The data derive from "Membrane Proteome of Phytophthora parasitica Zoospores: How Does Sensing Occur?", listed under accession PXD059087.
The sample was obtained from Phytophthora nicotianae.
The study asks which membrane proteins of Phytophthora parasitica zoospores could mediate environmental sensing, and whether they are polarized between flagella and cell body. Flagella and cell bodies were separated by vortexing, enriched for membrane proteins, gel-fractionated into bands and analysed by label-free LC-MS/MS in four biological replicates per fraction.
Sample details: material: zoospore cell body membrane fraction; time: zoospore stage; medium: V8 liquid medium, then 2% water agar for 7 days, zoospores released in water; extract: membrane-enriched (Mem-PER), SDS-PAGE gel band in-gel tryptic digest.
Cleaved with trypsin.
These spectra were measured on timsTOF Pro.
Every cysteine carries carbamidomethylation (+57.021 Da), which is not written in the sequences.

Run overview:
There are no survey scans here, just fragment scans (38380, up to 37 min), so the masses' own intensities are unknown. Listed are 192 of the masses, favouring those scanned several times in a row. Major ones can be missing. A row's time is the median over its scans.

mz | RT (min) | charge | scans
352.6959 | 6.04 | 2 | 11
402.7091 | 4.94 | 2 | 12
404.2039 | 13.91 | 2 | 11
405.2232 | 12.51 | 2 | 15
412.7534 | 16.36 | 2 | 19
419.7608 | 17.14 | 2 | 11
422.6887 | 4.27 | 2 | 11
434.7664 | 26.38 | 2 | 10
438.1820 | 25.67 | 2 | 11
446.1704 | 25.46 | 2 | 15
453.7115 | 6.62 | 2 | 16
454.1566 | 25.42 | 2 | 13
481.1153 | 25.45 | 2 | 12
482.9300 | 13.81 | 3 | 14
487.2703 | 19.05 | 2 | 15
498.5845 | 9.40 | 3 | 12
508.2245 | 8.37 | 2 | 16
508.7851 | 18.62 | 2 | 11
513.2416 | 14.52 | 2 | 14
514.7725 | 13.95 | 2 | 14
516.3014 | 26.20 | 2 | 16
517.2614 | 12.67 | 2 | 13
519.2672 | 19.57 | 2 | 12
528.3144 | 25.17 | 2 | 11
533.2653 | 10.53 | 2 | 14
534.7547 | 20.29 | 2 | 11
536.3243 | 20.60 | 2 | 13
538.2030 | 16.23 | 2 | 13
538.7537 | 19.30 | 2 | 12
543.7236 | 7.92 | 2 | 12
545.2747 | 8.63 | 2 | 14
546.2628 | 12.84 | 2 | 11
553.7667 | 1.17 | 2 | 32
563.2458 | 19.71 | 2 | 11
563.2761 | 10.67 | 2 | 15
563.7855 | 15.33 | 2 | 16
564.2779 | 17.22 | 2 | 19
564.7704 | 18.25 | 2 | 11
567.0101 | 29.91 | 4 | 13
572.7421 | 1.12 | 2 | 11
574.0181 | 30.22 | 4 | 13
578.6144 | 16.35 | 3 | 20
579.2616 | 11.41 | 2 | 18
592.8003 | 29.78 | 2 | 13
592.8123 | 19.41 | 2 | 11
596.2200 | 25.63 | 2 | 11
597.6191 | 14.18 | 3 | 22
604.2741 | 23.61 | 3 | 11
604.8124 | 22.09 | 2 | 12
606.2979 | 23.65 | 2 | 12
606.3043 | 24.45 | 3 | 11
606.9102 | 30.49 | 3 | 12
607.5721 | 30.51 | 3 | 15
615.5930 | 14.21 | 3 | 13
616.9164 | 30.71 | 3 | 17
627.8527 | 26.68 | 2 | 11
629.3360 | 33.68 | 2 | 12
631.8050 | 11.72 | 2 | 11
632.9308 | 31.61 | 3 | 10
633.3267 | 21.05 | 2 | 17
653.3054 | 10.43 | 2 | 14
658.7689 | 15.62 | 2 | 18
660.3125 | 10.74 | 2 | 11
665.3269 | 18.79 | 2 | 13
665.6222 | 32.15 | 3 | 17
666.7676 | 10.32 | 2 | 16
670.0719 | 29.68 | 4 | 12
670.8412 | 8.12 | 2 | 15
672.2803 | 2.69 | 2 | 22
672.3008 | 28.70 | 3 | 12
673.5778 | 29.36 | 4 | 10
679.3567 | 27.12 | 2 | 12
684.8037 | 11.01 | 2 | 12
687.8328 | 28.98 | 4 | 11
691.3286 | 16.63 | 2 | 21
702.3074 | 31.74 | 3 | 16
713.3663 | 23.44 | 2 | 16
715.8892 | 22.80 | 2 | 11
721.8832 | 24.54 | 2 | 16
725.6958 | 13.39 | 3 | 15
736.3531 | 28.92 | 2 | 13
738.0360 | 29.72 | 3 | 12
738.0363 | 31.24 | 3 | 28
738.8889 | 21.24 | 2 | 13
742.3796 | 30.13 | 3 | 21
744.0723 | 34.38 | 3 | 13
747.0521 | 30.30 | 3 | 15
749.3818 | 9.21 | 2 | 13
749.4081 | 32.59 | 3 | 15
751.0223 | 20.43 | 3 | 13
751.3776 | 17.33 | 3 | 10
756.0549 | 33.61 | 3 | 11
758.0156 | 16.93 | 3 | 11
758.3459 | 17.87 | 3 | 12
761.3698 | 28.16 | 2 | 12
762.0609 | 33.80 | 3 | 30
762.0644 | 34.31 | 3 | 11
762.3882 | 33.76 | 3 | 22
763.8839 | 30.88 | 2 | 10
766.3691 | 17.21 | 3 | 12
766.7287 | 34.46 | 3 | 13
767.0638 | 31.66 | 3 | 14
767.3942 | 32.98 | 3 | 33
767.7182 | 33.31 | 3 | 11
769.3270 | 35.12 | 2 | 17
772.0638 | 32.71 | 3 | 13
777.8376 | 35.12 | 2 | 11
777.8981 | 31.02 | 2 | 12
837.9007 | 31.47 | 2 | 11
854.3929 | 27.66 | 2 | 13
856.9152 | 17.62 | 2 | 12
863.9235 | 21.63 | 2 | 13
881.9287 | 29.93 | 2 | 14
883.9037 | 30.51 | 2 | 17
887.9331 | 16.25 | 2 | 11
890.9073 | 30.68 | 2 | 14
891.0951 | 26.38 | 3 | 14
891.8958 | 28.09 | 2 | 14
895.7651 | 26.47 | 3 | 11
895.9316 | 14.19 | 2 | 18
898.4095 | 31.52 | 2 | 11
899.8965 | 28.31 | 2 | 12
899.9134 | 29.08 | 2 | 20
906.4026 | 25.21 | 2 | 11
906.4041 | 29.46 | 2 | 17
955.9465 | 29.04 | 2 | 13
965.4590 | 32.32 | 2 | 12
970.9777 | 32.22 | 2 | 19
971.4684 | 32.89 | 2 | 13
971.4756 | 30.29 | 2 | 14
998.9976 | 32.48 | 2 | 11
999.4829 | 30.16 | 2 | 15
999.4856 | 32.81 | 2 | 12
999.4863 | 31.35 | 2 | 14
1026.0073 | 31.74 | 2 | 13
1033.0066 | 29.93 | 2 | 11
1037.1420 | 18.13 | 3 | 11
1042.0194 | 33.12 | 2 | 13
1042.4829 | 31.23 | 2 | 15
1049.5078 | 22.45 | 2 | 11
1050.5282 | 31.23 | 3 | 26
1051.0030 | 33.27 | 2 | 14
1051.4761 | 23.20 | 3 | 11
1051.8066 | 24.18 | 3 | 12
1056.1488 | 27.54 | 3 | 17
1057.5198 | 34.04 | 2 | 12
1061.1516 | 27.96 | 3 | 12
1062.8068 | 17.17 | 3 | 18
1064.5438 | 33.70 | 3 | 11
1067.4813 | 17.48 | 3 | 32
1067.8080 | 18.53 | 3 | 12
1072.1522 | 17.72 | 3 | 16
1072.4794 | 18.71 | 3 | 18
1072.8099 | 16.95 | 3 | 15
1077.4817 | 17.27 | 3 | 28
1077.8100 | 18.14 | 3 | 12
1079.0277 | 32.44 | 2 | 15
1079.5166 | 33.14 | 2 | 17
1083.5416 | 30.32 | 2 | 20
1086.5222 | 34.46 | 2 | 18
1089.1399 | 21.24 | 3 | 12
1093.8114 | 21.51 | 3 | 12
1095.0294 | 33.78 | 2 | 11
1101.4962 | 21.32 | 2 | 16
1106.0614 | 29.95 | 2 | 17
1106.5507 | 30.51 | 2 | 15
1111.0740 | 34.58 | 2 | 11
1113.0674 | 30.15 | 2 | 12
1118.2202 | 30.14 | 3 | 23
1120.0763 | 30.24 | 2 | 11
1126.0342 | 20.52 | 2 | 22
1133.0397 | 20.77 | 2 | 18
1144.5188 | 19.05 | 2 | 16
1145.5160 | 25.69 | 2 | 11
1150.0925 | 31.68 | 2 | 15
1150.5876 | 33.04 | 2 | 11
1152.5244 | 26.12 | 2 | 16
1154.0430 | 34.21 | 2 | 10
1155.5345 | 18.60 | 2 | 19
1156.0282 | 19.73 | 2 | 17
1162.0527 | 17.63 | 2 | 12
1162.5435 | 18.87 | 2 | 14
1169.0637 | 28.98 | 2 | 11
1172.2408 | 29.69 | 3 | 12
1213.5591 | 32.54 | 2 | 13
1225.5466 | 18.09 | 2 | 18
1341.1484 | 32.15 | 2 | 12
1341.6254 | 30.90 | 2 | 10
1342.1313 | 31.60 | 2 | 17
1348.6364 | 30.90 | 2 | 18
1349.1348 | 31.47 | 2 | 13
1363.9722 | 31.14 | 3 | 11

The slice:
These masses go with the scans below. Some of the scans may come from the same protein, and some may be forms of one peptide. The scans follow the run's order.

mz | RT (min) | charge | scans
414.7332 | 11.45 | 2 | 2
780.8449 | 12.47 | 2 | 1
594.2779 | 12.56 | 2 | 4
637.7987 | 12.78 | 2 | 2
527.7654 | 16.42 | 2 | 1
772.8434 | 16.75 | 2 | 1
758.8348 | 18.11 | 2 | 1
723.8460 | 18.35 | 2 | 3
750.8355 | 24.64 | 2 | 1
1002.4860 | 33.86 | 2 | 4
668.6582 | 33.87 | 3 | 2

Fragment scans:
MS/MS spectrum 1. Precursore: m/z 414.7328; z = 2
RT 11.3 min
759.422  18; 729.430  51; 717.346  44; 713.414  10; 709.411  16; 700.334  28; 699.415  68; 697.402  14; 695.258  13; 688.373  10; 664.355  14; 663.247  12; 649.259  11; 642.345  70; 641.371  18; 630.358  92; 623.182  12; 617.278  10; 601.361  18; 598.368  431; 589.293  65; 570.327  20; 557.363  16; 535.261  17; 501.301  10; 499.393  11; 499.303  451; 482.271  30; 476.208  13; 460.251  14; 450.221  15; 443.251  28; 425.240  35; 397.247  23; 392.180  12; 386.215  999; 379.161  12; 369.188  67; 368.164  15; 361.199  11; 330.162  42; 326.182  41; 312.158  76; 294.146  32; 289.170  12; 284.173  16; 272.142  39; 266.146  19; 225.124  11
Fragment matches: 386.22 is y4+, 499.30 is y5+ +L, 598.37 is y6+ +V, 699.42 is y7+ +T, 443.25 is b4+, 369.19 is y4-NH3+, 482.27 is y5-NH3+, 312.16 is b3-H2O+, 425.24 is b4-H2O+
Leading candidate: ETVLPGGR [near certain, 99%]
From: Ketol-acid reductoisomerase, chloroplastic (AM587_10013571, W2GAZ3)

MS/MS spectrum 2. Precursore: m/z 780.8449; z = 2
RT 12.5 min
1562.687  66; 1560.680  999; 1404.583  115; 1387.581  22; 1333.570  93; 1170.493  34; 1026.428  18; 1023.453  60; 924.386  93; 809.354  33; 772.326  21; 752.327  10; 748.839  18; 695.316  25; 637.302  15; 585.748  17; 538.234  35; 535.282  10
Fragment matches: 535.28 is y5+, 695.32 is y6+ +C, 809.35 is y7+ +N, 924.39 is y8+ +D, 1023.45 is y9+ +V, 1170.49 is y10+ +M(ox), 585.75 is y10++, 1333.57 is y11+ +Y, 1404.58 is y12+ +A, 538.23 is b5+, 637.30 is b6+ +V, 752.33 is b7+ +D, 1387.58 is y12-NH3+, 748.84 is parent-CH4SO++, 772.33 is parent-NH3++, 1560.68 is parent+
Leading candidate: GVAYM(ox)VDNCSTTAR [near certain, 99%]
From: Ketol-acid reductoisomerase, chloroplastic (AM587_10013571, W2GAZ3)

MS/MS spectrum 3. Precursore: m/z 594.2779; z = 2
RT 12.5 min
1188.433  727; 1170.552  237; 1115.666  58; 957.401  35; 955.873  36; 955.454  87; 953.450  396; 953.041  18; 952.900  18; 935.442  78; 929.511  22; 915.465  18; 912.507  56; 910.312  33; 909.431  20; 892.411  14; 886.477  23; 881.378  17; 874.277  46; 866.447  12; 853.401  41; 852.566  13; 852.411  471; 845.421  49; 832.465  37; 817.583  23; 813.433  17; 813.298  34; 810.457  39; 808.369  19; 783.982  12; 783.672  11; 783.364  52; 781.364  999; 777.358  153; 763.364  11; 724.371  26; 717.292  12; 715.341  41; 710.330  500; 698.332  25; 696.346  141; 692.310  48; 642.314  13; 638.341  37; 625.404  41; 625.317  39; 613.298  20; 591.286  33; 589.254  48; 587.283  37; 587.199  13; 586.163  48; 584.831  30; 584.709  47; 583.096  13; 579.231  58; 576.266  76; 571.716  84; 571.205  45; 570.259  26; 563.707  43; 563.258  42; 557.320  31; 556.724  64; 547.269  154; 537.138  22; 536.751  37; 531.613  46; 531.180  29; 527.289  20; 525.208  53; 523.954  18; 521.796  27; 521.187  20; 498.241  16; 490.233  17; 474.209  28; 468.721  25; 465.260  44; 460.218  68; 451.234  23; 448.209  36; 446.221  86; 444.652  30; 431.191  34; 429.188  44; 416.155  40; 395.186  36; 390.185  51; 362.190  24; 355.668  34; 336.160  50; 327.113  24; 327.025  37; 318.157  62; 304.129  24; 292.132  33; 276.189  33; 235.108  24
Fragment matches: 446.22 is y3+ +PCR(me), 547.27 is y4+ +T, 710.33 is y5+ +Y, 355.67 is y5++, 781.36 is y6+ +A, 852.41 is y7+ +A, 953.45 is y8+ +T, 235.11 is b2+ +AY, 336.16 is b3+ +T, 429.19 is y3-NH3+, 692.31 is y5-H2O+, 763.36 is y6-H2O+, 935.44 is y8-H2O+, 468.72 is y8-NH3++, 460.22 is b5-H2O+
Leading candidate: AYTAAYTPCR(me) [very likely, 90%]
From: Ketol-acid reductoisomerase, chloroplastic (AM587_10013571, W2GAZ3)

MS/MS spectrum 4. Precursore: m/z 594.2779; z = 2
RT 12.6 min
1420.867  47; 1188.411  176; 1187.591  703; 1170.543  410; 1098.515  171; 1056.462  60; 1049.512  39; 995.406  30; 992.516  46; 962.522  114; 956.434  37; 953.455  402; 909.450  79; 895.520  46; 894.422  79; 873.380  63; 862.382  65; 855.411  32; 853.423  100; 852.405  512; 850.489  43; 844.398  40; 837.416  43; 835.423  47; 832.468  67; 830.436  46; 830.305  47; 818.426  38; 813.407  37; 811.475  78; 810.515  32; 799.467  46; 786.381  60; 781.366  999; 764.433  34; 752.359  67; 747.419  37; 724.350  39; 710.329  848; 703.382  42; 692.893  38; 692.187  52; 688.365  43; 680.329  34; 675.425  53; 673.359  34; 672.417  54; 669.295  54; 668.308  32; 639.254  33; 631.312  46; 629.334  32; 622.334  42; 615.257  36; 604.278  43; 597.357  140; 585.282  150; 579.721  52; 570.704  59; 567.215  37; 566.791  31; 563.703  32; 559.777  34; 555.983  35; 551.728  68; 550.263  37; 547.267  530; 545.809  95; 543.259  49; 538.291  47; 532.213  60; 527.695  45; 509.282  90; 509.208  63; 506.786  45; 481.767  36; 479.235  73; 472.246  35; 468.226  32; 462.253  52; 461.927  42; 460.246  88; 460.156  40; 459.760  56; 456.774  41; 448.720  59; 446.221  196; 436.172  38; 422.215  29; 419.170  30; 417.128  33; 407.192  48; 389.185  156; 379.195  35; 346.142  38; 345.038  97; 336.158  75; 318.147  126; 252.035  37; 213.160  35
Same precursor as scan 3 and at about the same time. Shared peaks include scan 3's b3+, y3+, y4+, y5+, y6+, y7+ and y8+.
Fragment matches: 446.22 is y3+ +PCR(me), 547.27 is y4+ +T, 710.33 is y5+ +Y, 781.37 is y6+ +A, 852.41 is y7+ +A, 953.46 is y8+ +T, 336.16 is b3+ +AYT, 407.19 is b4+ +A, 468.23 is y8-H2O++, 1098.52 is y9-H2O+, 318.15 is b3-H2O+, 389.19 is b4-H2O+, 585.28 is parent-H2O++
Leading candidate: AYTAAYTPCR(me) [very likely, 90%]
From: Ketol-acid reductoisomerase, chloroplastic (AM587_10013571, W2GAZ3)

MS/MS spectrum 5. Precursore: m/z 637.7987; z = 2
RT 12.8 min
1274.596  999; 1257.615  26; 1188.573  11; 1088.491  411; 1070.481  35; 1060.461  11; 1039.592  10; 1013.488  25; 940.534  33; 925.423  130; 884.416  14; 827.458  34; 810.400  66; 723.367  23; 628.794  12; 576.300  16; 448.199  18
Fragment matches: 576.30 is y5+, 723.37 is y6+ +F, 810.40 is y7+ +S, 925.42 is y8+ +D, 1088.49 is y9+ +Y, 884.42 is b8+, 1070.48 is y9-H2O+, 628.79 is parent-H2O++, 1274.60 is parent+
Leading candidate: SVYDSFKGEDK [near certain, 99%]
From: Ketol-acid reductoisomerase, chloroplastic (AM587_10013571, W2GAZ3)

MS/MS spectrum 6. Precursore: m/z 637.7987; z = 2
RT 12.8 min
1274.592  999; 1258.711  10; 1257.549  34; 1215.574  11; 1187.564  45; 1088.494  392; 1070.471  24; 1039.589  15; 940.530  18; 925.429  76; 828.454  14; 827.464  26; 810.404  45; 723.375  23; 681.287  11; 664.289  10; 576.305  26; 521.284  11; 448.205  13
The same precursor as scan 5 and at about the same time. Shared peaks include scan 5's y5+, y6+, y7+, y8+ and y9+.
Fragment matches: 448.21 is y4+, 576.31 is y5+ +K, 723.38 is y6+ +F, 810.40 is y7+ +S, 925.43 is y8+ +D, 1088.49 is y9+ +Y, 1187.56 is y10+ +V, 1070.47 is y9-H2O+, 681.29 is b6-H2O+, 1274.59 is parent+
Leading candidate: SVYDSFKGEDK [near certain, 99%]
From: Ketol-acid reductoisomerase, chloroplastic (AM587_10013571, W2GAZ3)

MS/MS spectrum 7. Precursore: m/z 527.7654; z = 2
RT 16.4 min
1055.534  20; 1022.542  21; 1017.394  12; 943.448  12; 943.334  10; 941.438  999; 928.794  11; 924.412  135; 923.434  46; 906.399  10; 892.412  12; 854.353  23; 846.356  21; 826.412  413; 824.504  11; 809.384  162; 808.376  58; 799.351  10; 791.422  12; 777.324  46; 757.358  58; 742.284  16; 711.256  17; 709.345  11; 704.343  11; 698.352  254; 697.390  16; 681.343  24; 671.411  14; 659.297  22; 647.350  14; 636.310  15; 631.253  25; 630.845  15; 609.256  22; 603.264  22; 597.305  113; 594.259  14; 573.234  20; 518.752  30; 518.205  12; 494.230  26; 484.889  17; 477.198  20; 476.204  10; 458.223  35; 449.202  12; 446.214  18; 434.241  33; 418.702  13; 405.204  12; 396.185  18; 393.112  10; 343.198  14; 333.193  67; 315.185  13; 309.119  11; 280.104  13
Fragment matches: 333.19 is y2+ +WK, 434.24 is y3+ +T, 597.31 is y4+ +Y, 698.35 is y5+ +T, 826.41 is y6+ +Q, 941.44 is y7+ +D, 458.22 is b4+, 315.19 is y2-H2O+, 809.38 is y6-NH3+, 923.43 is y7-H2O+, 924.41 is y7-NH3+
Leading candidate: IDQTYTWK [near certain, 99%]
From: Ketol-acid reductoisomerase, chloroplastic (AM587_10013571, W2GAZ3)

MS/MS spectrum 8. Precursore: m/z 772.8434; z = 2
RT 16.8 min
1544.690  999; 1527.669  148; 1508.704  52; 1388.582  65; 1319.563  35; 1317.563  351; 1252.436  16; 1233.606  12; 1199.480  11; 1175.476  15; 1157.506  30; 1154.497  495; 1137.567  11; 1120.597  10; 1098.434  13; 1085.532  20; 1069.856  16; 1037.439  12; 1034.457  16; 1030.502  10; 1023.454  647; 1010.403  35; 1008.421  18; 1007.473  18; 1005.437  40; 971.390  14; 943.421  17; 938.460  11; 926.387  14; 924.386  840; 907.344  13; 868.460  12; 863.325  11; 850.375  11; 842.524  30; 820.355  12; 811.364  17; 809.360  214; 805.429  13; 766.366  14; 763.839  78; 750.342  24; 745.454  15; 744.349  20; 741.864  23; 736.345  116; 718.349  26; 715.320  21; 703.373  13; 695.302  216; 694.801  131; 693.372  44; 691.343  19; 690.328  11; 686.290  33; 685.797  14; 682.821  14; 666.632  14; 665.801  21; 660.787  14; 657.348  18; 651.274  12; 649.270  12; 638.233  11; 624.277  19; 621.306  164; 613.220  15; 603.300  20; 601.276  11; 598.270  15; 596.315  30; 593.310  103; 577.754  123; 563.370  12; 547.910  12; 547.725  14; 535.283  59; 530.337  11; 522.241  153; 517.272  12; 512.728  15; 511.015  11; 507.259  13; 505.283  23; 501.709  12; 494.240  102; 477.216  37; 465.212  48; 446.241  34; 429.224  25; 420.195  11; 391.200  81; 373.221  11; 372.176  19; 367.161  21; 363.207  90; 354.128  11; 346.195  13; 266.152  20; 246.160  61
Relative to scan 2, this peptide measures about 16.00 Da lighter. The peaks in common include scan 2's y5+, y6+, y7+, y8+ and y9+. Shifted by that mass, divided by the ion's charge: that scan's b5+ to 522.24, b6+ to 621.31, y10+ to 1154.50, y10++ to 577.75, y11+ to 1317.56.
Fragment matches: 246.16 is y2+ +AR, 535.28 is y5+ +STT, 695.30 is y6+ +C, 809.36 is y7+ +N, 924.39 is y8+ +D, 1023.45 is y9+ +V, 1154.50 is y10+ +M, 577.75 is y10++, 1317.56 is y11+ +Y, 1388.58 is y12+ +A, 694.80 is y12++, 744.35 is y13++ +V, 391.20 is b4+, 522.24 is b5+ +M, 621.31 is b6+ +V, 736.35 is b7+ +D, 850.38 is b8+ +N, 1010.40 is b9+ +C, 517.27 is y5-H2O+, 907.34 is y8-NH3+, 1005.44 is y9-H2O+, 685.80 is y12-H2O++, 686.29 is y12-NH3++, 603.30 is b6-H2O+, 593.31 is a6+, 763.84 is parent-H2O++, 1544.69 is parent+
Leading candidate: GVAYMVDNCSTTAR [near certain, 99%]
From: Ketol-acid reductoisomerase, chloroplastic (AM587_10013571, W2GAZ3)

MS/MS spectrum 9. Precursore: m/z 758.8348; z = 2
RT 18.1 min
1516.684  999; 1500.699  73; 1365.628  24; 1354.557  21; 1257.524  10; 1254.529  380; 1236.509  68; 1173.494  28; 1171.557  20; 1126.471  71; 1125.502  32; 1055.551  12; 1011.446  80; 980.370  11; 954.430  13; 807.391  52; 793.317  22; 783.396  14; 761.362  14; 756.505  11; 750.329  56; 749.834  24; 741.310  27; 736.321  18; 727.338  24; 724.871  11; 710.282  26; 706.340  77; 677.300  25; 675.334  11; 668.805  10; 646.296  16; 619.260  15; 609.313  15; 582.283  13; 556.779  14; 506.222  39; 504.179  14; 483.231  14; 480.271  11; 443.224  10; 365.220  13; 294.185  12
Fragment matches: 294.19 is y2+ +FK, 365.22 is y3+ +A, 706.34 is y6+ +PED, 807.39 is y7+ +T, 954.43 is y8+ +M(ox), 1011.45 is y9+ +G, 1126.47 is y10+ +D, 1254.53 is y11+ +Q, 677.30 is y12++ +V, 506.22 is b4+, 710.28 is b6+ +GM(ox), 1236.51 is y11-H2O+, 619.26 is y11-NH3++, 793.32 is b7-H2O+, 749.83 is parent-H2O++, 750.33 is parent-NH3++
Leading candidate: YVQDGM(ox)TPEDAFK [near certain, 99%]
From: Ketol-acid reductoisomerase, chloroplastic (AM587_10013571, W2GAZ3)

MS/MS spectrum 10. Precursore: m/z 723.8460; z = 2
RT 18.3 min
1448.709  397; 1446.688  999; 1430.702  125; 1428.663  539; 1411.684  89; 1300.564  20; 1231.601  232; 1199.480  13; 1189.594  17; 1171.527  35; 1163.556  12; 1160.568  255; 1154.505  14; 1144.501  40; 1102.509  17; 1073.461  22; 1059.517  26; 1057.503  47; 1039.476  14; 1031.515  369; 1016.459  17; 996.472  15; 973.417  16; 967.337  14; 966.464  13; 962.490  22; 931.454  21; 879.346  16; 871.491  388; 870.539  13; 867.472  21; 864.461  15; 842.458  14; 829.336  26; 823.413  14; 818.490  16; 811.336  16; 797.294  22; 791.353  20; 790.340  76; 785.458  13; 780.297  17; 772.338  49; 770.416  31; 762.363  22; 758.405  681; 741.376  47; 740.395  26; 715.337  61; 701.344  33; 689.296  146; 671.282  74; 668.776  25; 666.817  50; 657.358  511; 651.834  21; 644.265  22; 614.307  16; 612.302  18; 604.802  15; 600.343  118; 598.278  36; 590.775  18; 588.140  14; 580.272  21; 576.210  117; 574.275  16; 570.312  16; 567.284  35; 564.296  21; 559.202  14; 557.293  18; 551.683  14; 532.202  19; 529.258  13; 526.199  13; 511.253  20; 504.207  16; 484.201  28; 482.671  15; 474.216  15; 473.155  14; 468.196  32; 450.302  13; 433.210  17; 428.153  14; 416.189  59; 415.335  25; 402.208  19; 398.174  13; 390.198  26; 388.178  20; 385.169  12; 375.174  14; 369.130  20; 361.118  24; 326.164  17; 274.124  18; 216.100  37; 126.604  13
Fragment matches: 390.20 is y3+ +NEK, 600.34 is y5+ +PL, 657.36 is y6+ +G, 758.41 is y7+ +T, 871.49 is y8+ +I, 1031.52 is y9+ +C, 1160.57 is y10+ +E, 1231.60 is y11+ +A, 666.82 is y12++ +T, 216.10 is b2+ +NT, 576.21 is b5+ +AEC, 689.30 is b6+ +I, 790.34 is b7+ +T, 1057.50 is b10+ +GPL, 1171.53 is b11+ +N, 1300.56 is b12+ +E, 740.40 is y7-H2O+, 741.38 is y7-NH3+, 398.17 is b4-H2O+, 671.28 is b6-H2O+, 772.34 is b7-H2O+, 829.34 is b8-H2O+, 1039.48 is b10-H2O+, 1154.51 is b11-NH3+, 715.34 is parent-NH3++, 1446.69 is parent+, 274.12 is CI internal, 361.12 is AEC internal
Leading candidate: NTAECITGPLNEK [near certain, 99%]
From: Ketol-acid reductoisomerase, chloroplastic (AM587_10013571, W2GAZ3)

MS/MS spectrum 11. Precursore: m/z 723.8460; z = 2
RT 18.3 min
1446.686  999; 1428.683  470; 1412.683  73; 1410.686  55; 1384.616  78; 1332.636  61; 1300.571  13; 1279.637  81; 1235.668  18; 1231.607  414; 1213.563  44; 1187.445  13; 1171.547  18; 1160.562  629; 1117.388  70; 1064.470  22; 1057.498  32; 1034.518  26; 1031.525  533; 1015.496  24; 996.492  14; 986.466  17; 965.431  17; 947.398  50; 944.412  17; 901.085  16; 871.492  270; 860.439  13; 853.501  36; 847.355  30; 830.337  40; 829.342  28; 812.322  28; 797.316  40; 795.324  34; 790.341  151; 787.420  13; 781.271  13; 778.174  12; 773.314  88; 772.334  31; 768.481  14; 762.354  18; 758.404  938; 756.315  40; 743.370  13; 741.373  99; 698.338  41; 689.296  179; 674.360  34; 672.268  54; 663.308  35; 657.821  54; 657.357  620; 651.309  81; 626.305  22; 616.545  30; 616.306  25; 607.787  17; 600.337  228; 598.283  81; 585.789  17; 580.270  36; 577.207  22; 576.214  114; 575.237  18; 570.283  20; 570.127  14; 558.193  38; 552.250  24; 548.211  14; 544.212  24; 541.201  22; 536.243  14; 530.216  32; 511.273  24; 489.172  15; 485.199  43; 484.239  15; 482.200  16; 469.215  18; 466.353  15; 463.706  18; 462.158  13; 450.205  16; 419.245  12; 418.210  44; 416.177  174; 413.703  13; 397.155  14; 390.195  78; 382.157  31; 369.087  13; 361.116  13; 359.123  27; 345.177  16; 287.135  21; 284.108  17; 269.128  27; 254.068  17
The same precursor as scan 10 and at about the same time. Shared peaks include that scan's y3+, y5+, y6+, y7+, y8+, y9+, y10+ and y11+.
Fragment matches: 390.20 is y3+ +NEK, 600.34 is y5+ +PL, 657.36 is y6+ +G, 758.40 is y7+ +T, 871.49 is y8+ +I, 1031.53 is y9+ +C, 1160.56 is y10+ +E, 1231.61 is y11+ +A, 616.31 is y11++, 1332.64 is y12+ +T, 287.14 is b3+ +NTA, 416.18 is b4+ +E, 576.21 is b5+ +C, 689.30 is b6+ +I, 790.34 is b7+ +T, 847.36 is b8+ +G, 944.41 is b9+ +P, 1057.50 is b10+ +L, 1171.55 is b11+ +N, 1300.57 is b12+ +E, 741.37 is y7-NH3+, 607.79 is y11-NH3++, 657.82 is y12-H2O++, 269.13 is b3-H2O+, 558.19 is b5-H2O+, 672.27 is b6-NH3+, 772.33 is b7-H2O+, 773.31 is b7-NH3+, 829.34 is b8-H2O+, 830.34 is b8-NH3+, 548.21 is a5+, 1446.69 is parent+, 361.12 is AEC internal
Leading candidate: NTAECITGPLNEK [near certain, 99%]
From: Ketol-acid reductoisomerase, chloroplastic (AM587_10013571, W2GAZ3)

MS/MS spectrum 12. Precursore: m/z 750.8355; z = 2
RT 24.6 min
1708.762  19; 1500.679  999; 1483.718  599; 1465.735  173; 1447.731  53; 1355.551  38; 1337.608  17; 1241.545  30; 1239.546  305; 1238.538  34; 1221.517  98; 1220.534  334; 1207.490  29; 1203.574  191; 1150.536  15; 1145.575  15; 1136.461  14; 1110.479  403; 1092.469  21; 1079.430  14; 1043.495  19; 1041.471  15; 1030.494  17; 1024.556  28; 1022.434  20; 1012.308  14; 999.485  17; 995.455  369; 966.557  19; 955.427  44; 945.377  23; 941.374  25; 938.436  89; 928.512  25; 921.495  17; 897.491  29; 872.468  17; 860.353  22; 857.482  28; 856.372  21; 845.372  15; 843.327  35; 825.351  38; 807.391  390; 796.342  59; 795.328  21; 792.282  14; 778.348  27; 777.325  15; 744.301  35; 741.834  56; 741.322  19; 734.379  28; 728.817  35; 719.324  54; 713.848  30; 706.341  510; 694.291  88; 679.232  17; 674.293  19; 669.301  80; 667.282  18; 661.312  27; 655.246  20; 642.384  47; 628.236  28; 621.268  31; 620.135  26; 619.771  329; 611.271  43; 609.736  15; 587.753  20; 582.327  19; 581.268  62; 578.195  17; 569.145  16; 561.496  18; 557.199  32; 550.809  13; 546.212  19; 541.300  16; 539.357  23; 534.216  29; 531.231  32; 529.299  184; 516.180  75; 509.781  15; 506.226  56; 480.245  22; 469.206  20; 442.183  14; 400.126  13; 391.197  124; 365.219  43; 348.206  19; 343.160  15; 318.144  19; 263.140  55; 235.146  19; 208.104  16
Against scan 9, the neutral mass is about 16.00 Da lighter. The peaks in common include scan 9's b4+, y3+, y6+ and y7+. Moved by the same mass: that scan's b6+ to 694.29, y8+ to 938.44, y9+ to 995.46, y10+ to 1110.48, y11+ to 1238.54.
Fragment matches: 365.22 is y3+ +AFK, 480.25 is y4+ +D, 706.34 is y6+ +PE, 807.39 is y7+ +T, 938.44 is y8+ +M, 995.46 is y9+ +G, 1110.48 is y10+ +D, 1238.54 is y11+ +Q, 619.77 is y11++, 1337.61 is y12+ +V, 669.30 is y12++, 263.14 is b2+ +YV, 391.20 is b3+ +Q, 506.23 is b4+ +D, 694.29 is b6+ +GM, 795.33 is b7+ +T, 1136.46 is b10+ +PED, 1207.49 is b11+ +A, 1092.47 is y10-H2O+, 1220.53 is y11-H2O+, 1221.52 is y11-NH3+, 546.21 is b5-NH3+, 777.33 is b7-H2O+, 235.15 is a2+, 741.83 is parent-H2O++, 1500.68 is parent+, 343.16 is VQD internal
Leading candidate: YVQDGMTPEDAFK [near certain, 99%]
From: Ketol-acid reductoisomerase, chloroplastic (AM587_10013571, W2GAZ3)

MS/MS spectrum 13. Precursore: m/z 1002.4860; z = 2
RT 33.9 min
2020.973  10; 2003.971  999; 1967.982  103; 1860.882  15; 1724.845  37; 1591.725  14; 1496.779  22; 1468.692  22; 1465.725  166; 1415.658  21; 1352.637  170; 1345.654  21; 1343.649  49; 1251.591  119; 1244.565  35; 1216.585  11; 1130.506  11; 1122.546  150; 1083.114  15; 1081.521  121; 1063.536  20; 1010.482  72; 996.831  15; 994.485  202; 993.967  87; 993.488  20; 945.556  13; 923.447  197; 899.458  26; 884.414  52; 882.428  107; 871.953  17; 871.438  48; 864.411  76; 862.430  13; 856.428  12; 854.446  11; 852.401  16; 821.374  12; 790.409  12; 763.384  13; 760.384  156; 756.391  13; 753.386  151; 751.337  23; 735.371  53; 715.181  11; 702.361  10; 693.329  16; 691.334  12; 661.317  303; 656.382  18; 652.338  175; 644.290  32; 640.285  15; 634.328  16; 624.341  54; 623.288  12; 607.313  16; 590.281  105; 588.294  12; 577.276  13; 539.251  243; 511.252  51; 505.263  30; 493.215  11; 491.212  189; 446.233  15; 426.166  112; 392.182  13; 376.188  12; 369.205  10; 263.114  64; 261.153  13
Fragment matches: 261.15 is y2+ +NK, 376.19 is y3+ +D, 491.21 is y4+ +D, 590.28 is y5+ +V, 661.32 is y6+ +A, 760.38 is y7+ +V, 923.45 is y8+ +Y, 994.49 is y9+ +A, 1122.55 is y10+ +Q, 1251.59 is y11+ +E, 1352.64 is y12+ +T, 1465.73 is y13+ +L, 871.44 is y15++ +YI, 426.17 is b3+ +FDY, 539.25 is b4+ +I, 652.34 is b5+ +L, 753.39 is b6+ +T, 882.43 is b7+ +E, 1010.48 is b8+ +Q, 1081.52 is b9+ +A, 1343.65 is b11+ +YV, 644.29 is y6-NH3+, 1724.85 is y15-NH3+, 862.43 is y15-H2O++, 634.33 is b5-H2O+, 735.37 is b6-H2O+, 864.41 is b7-H2O+, 624.34 is a5+, 993.49 is parent-H2O++, 993.97 is parent-NH3++, 2003.97 is parent+, 392.18 is DYI internal, 505.26 is DYIL internal
Leading candidate: FDYILTEQAYVAVDDNK [near certain, 99%]
From: Ketol-acid reductoisomerase, chloroplastic (AM587_10013571, W2GAZ3)

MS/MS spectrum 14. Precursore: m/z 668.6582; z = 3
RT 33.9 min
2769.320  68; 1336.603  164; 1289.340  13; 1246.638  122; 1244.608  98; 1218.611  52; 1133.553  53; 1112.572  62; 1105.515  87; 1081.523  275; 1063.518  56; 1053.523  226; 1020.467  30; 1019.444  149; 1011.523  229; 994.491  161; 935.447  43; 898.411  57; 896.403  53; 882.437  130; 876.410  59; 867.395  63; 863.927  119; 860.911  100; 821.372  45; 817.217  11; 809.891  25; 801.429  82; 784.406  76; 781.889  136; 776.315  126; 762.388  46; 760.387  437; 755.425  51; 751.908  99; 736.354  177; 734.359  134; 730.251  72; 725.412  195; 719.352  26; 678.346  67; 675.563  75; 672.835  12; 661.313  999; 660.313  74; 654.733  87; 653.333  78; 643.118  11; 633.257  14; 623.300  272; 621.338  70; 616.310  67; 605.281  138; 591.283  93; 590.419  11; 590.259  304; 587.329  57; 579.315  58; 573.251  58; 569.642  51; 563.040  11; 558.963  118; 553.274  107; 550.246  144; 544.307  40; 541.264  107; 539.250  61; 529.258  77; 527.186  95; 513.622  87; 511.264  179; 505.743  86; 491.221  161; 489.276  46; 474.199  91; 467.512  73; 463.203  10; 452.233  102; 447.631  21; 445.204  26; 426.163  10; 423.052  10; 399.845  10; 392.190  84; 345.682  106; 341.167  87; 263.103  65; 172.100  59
Same neutral mass as scan 13, at another charge and at about the same time. Recurring here: that scan's b3+, b4+, b7+, b9+, y6+, y7+ and y9+.
Fragment matches: 661.31 is y6+, 760.39 is y7+ +V, 994.49 is y9+ +AY, 263.10 is b2+ +FD, 426.16 is b3+ +Y, 539.25 is b4+ +I, 882.44 is b7+ +LTE, 1081.52 is b9+ +QA, 1244.61 is b10+ +Y, 573.25 is y5-NH3+, 1105.52 is y10-NH3+, 1063.52 is b9-H2O+, 1053.52 is a9+
Leading candidate: FDYILTEQAYVAVDDNK [near certain, 99%]
From: Ketol-acid reductoisomerase, chloroplastic (AM587_10013571, W2GAZ3)

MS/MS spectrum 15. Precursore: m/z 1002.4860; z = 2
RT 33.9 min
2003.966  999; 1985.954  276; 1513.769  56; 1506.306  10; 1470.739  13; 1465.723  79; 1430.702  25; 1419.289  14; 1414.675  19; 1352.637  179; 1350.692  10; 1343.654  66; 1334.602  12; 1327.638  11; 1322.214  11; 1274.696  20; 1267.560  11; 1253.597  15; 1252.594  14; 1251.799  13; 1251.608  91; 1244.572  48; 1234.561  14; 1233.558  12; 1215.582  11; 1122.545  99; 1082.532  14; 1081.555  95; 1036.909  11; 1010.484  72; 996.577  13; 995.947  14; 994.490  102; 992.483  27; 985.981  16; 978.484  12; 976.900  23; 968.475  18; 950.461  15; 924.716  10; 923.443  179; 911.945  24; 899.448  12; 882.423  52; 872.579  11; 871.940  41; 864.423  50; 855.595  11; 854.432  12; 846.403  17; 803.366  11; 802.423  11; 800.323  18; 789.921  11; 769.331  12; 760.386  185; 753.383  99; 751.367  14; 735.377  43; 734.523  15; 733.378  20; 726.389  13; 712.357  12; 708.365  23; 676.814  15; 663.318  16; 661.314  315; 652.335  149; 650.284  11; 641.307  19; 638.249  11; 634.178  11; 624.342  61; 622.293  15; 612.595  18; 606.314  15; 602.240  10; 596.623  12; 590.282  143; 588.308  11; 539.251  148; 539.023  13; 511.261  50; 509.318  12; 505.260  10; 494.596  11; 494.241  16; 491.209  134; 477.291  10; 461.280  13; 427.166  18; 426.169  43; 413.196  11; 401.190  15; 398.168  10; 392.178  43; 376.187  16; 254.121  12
The same precursor as scan 13 and at about the same time. Recurring here: that scan's y6+, y7+, y8+, y9+, y10+, y11+, y12+ and y13+.
Fragment matches: 376.19 is y3+ +DNK, 491.21 is y4+ +D, 590.28 is y5+ +V, 661.31 is y6+ +A, 760.39 is y7+ +V, 923.44 is y8+ +Y, 994.49 is y9+ +A, 1122.55 is y10+ +Q, 1251.61 is y11+ +E, 1352.64 is y12+ +T, 676.81 is y12++, 1465.72 is y13+ +L, 426.17 is b3+ +FDY, 539.25 is b4+ +I, 652.34 is b5+ +L, 753.38 is b6+ +T, 882.42 is b7+ +E, 1010.48 is b8+ +Q, 1244.57 is b10+ +AY, 1343.65 is b11+ +V, 1414.68 is b12+ +A, 1513.77 is b13+ +V, 1233.56 is y11-H2O+, 1234.56 is y11-NH3+, 1334.60 is y12-H2O+, 735.38 is b6-H2O+, 864.42 is b7-H2O+, 992.48 is b8-H2O+, 398.17 is a3+, 624.34 is a5+, 854.43 is a7+, 2003.97 is parent+
Leading candidate: FDYILTEQAYVAVDDNK [near certain, 99%]
From: Ketol-acid reductoisomerase, chloroplastic (AM587_10013571, W2GAZ3)

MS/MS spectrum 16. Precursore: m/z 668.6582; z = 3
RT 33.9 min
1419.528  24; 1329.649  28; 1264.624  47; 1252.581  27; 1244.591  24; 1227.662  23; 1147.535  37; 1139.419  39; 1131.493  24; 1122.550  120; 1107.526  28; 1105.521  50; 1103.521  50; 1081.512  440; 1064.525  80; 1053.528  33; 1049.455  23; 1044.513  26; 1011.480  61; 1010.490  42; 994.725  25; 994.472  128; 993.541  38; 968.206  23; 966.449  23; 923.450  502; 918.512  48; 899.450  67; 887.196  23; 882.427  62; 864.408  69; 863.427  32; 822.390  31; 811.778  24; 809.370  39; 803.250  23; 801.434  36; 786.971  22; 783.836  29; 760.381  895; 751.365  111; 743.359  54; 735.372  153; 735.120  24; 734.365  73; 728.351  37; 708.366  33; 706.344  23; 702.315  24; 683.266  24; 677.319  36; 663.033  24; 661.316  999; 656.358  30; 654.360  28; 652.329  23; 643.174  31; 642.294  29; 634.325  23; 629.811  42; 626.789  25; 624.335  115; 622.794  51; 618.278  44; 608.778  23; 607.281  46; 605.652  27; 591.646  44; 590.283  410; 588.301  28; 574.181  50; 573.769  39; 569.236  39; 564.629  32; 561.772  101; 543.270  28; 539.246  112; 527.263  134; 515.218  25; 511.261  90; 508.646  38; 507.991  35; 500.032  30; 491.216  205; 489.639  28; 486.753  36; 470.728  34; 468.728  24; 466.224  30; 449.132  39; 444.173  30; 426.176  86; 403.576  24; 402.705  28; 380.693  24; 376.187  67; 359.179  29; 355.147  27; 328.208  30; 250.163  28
Same precursor as scan 14 and at about the same time. Recurring here: scan 14's b4+, b7+, b9+, b10+, y6+, y7+ and y9+.
Fragment matches: 376.19 is y3+ +DNK, 491.22 is y4+ +D, 590.28 is y5+ +V, 661.32 is y6+ +A, 760.38 is y7+ +V, 380.69 is y7++, 923.45 is y8+ +Y, 994.47 is y9+ +A, 1122.55 is y10+ +Q, 561.77 is y10++, 539.25 is b4+, 652.33 is b5+ +L, 882.43 is b7+ +TE, 1010.49 is b8+ +Q, 1081.51 is b9+ +A, 1244.59 is b10+ +Y, 743.36 is y7-NH3+, 1105.52 is y10-NH3+, 634.33 is b5-H2O+, 735.37 is b6-H2O+, 864.41 is b7-H2O+, 1053.53 is a9+, 444.17 is VDDN internal
Leading candidate: FDYILTEQAYVAVDDNK [near certain, 99%]
From: Ketol-acid reductoisomerase, chloroplastic (AM587_10013571, W2GAZ3)

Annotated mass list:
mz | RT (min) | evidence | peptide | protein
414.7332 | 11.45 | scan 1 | ETVLPGGR | Ketol-acid reductoisomerase, chloroplastic (W2GAZ3)
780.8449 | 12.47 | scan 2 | GVAYM(ox)VDNCSTTAR | Ketol-acid reductoisomerase, chloroplastic (W2GAZ3)
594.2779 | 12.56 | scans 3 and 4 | AYTAAYTPCR(me) | Ketol-acid reductoisomerase, chloroplastic (W2GAZ3)
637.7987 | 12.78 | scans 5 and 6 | SVYDSFKGEDK | Ketol-acid reductoisomerase, chloroplastic (W2GAZ3)
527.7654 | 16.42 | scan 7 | IDQTYTWK | Ketol-acid reductoisomerase, chloroplastic (W2GAZ3)
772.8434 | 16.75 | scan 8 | GVAYMVDNCSTTAR | Ketol-acid reductoisomerase, chloroplastic (W2GAZ3)
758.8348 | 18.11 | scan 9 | YVQDGM(ox)TPEDAFK | Ketol-acid reductoisomerase, chloroplastic (W2GAZ3)
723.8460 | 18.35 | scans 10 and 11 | NTAECITGPLNEK | Ketol-acid reductoisomerase, chloroplastic (W2GAZ3)
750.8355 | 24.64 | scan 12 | YVQDGMTPEDAFK | Ketol-acid reductoisomerase, chloroplastic (W2GAZ3)
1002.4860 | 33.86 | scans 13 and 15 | FDYILTEQAYVAVDDNK | Ketol-acid reductoisomerase, chloroplastic (W2GAZ3)
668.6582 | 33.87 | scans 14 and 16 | FDYILTEQAYVAVDDNK | Ketol-acid reductoisomerase, chloroplastic (W2GAZ3)

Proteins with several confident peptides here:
- Scans 1, 2, 3, 4, 5, 6, 7, 8, 9, 10, 11, 12, 13, 14, 15 and 16: 8 peptides of Ketol-acid reductoisomerase, chloroplastic (AM587_10013571, W2GAZ3). These scans cover residues 46-53, 278-303, 311-321, 327-336, 370-377, 441-454 and 464-480 of its 515 residues.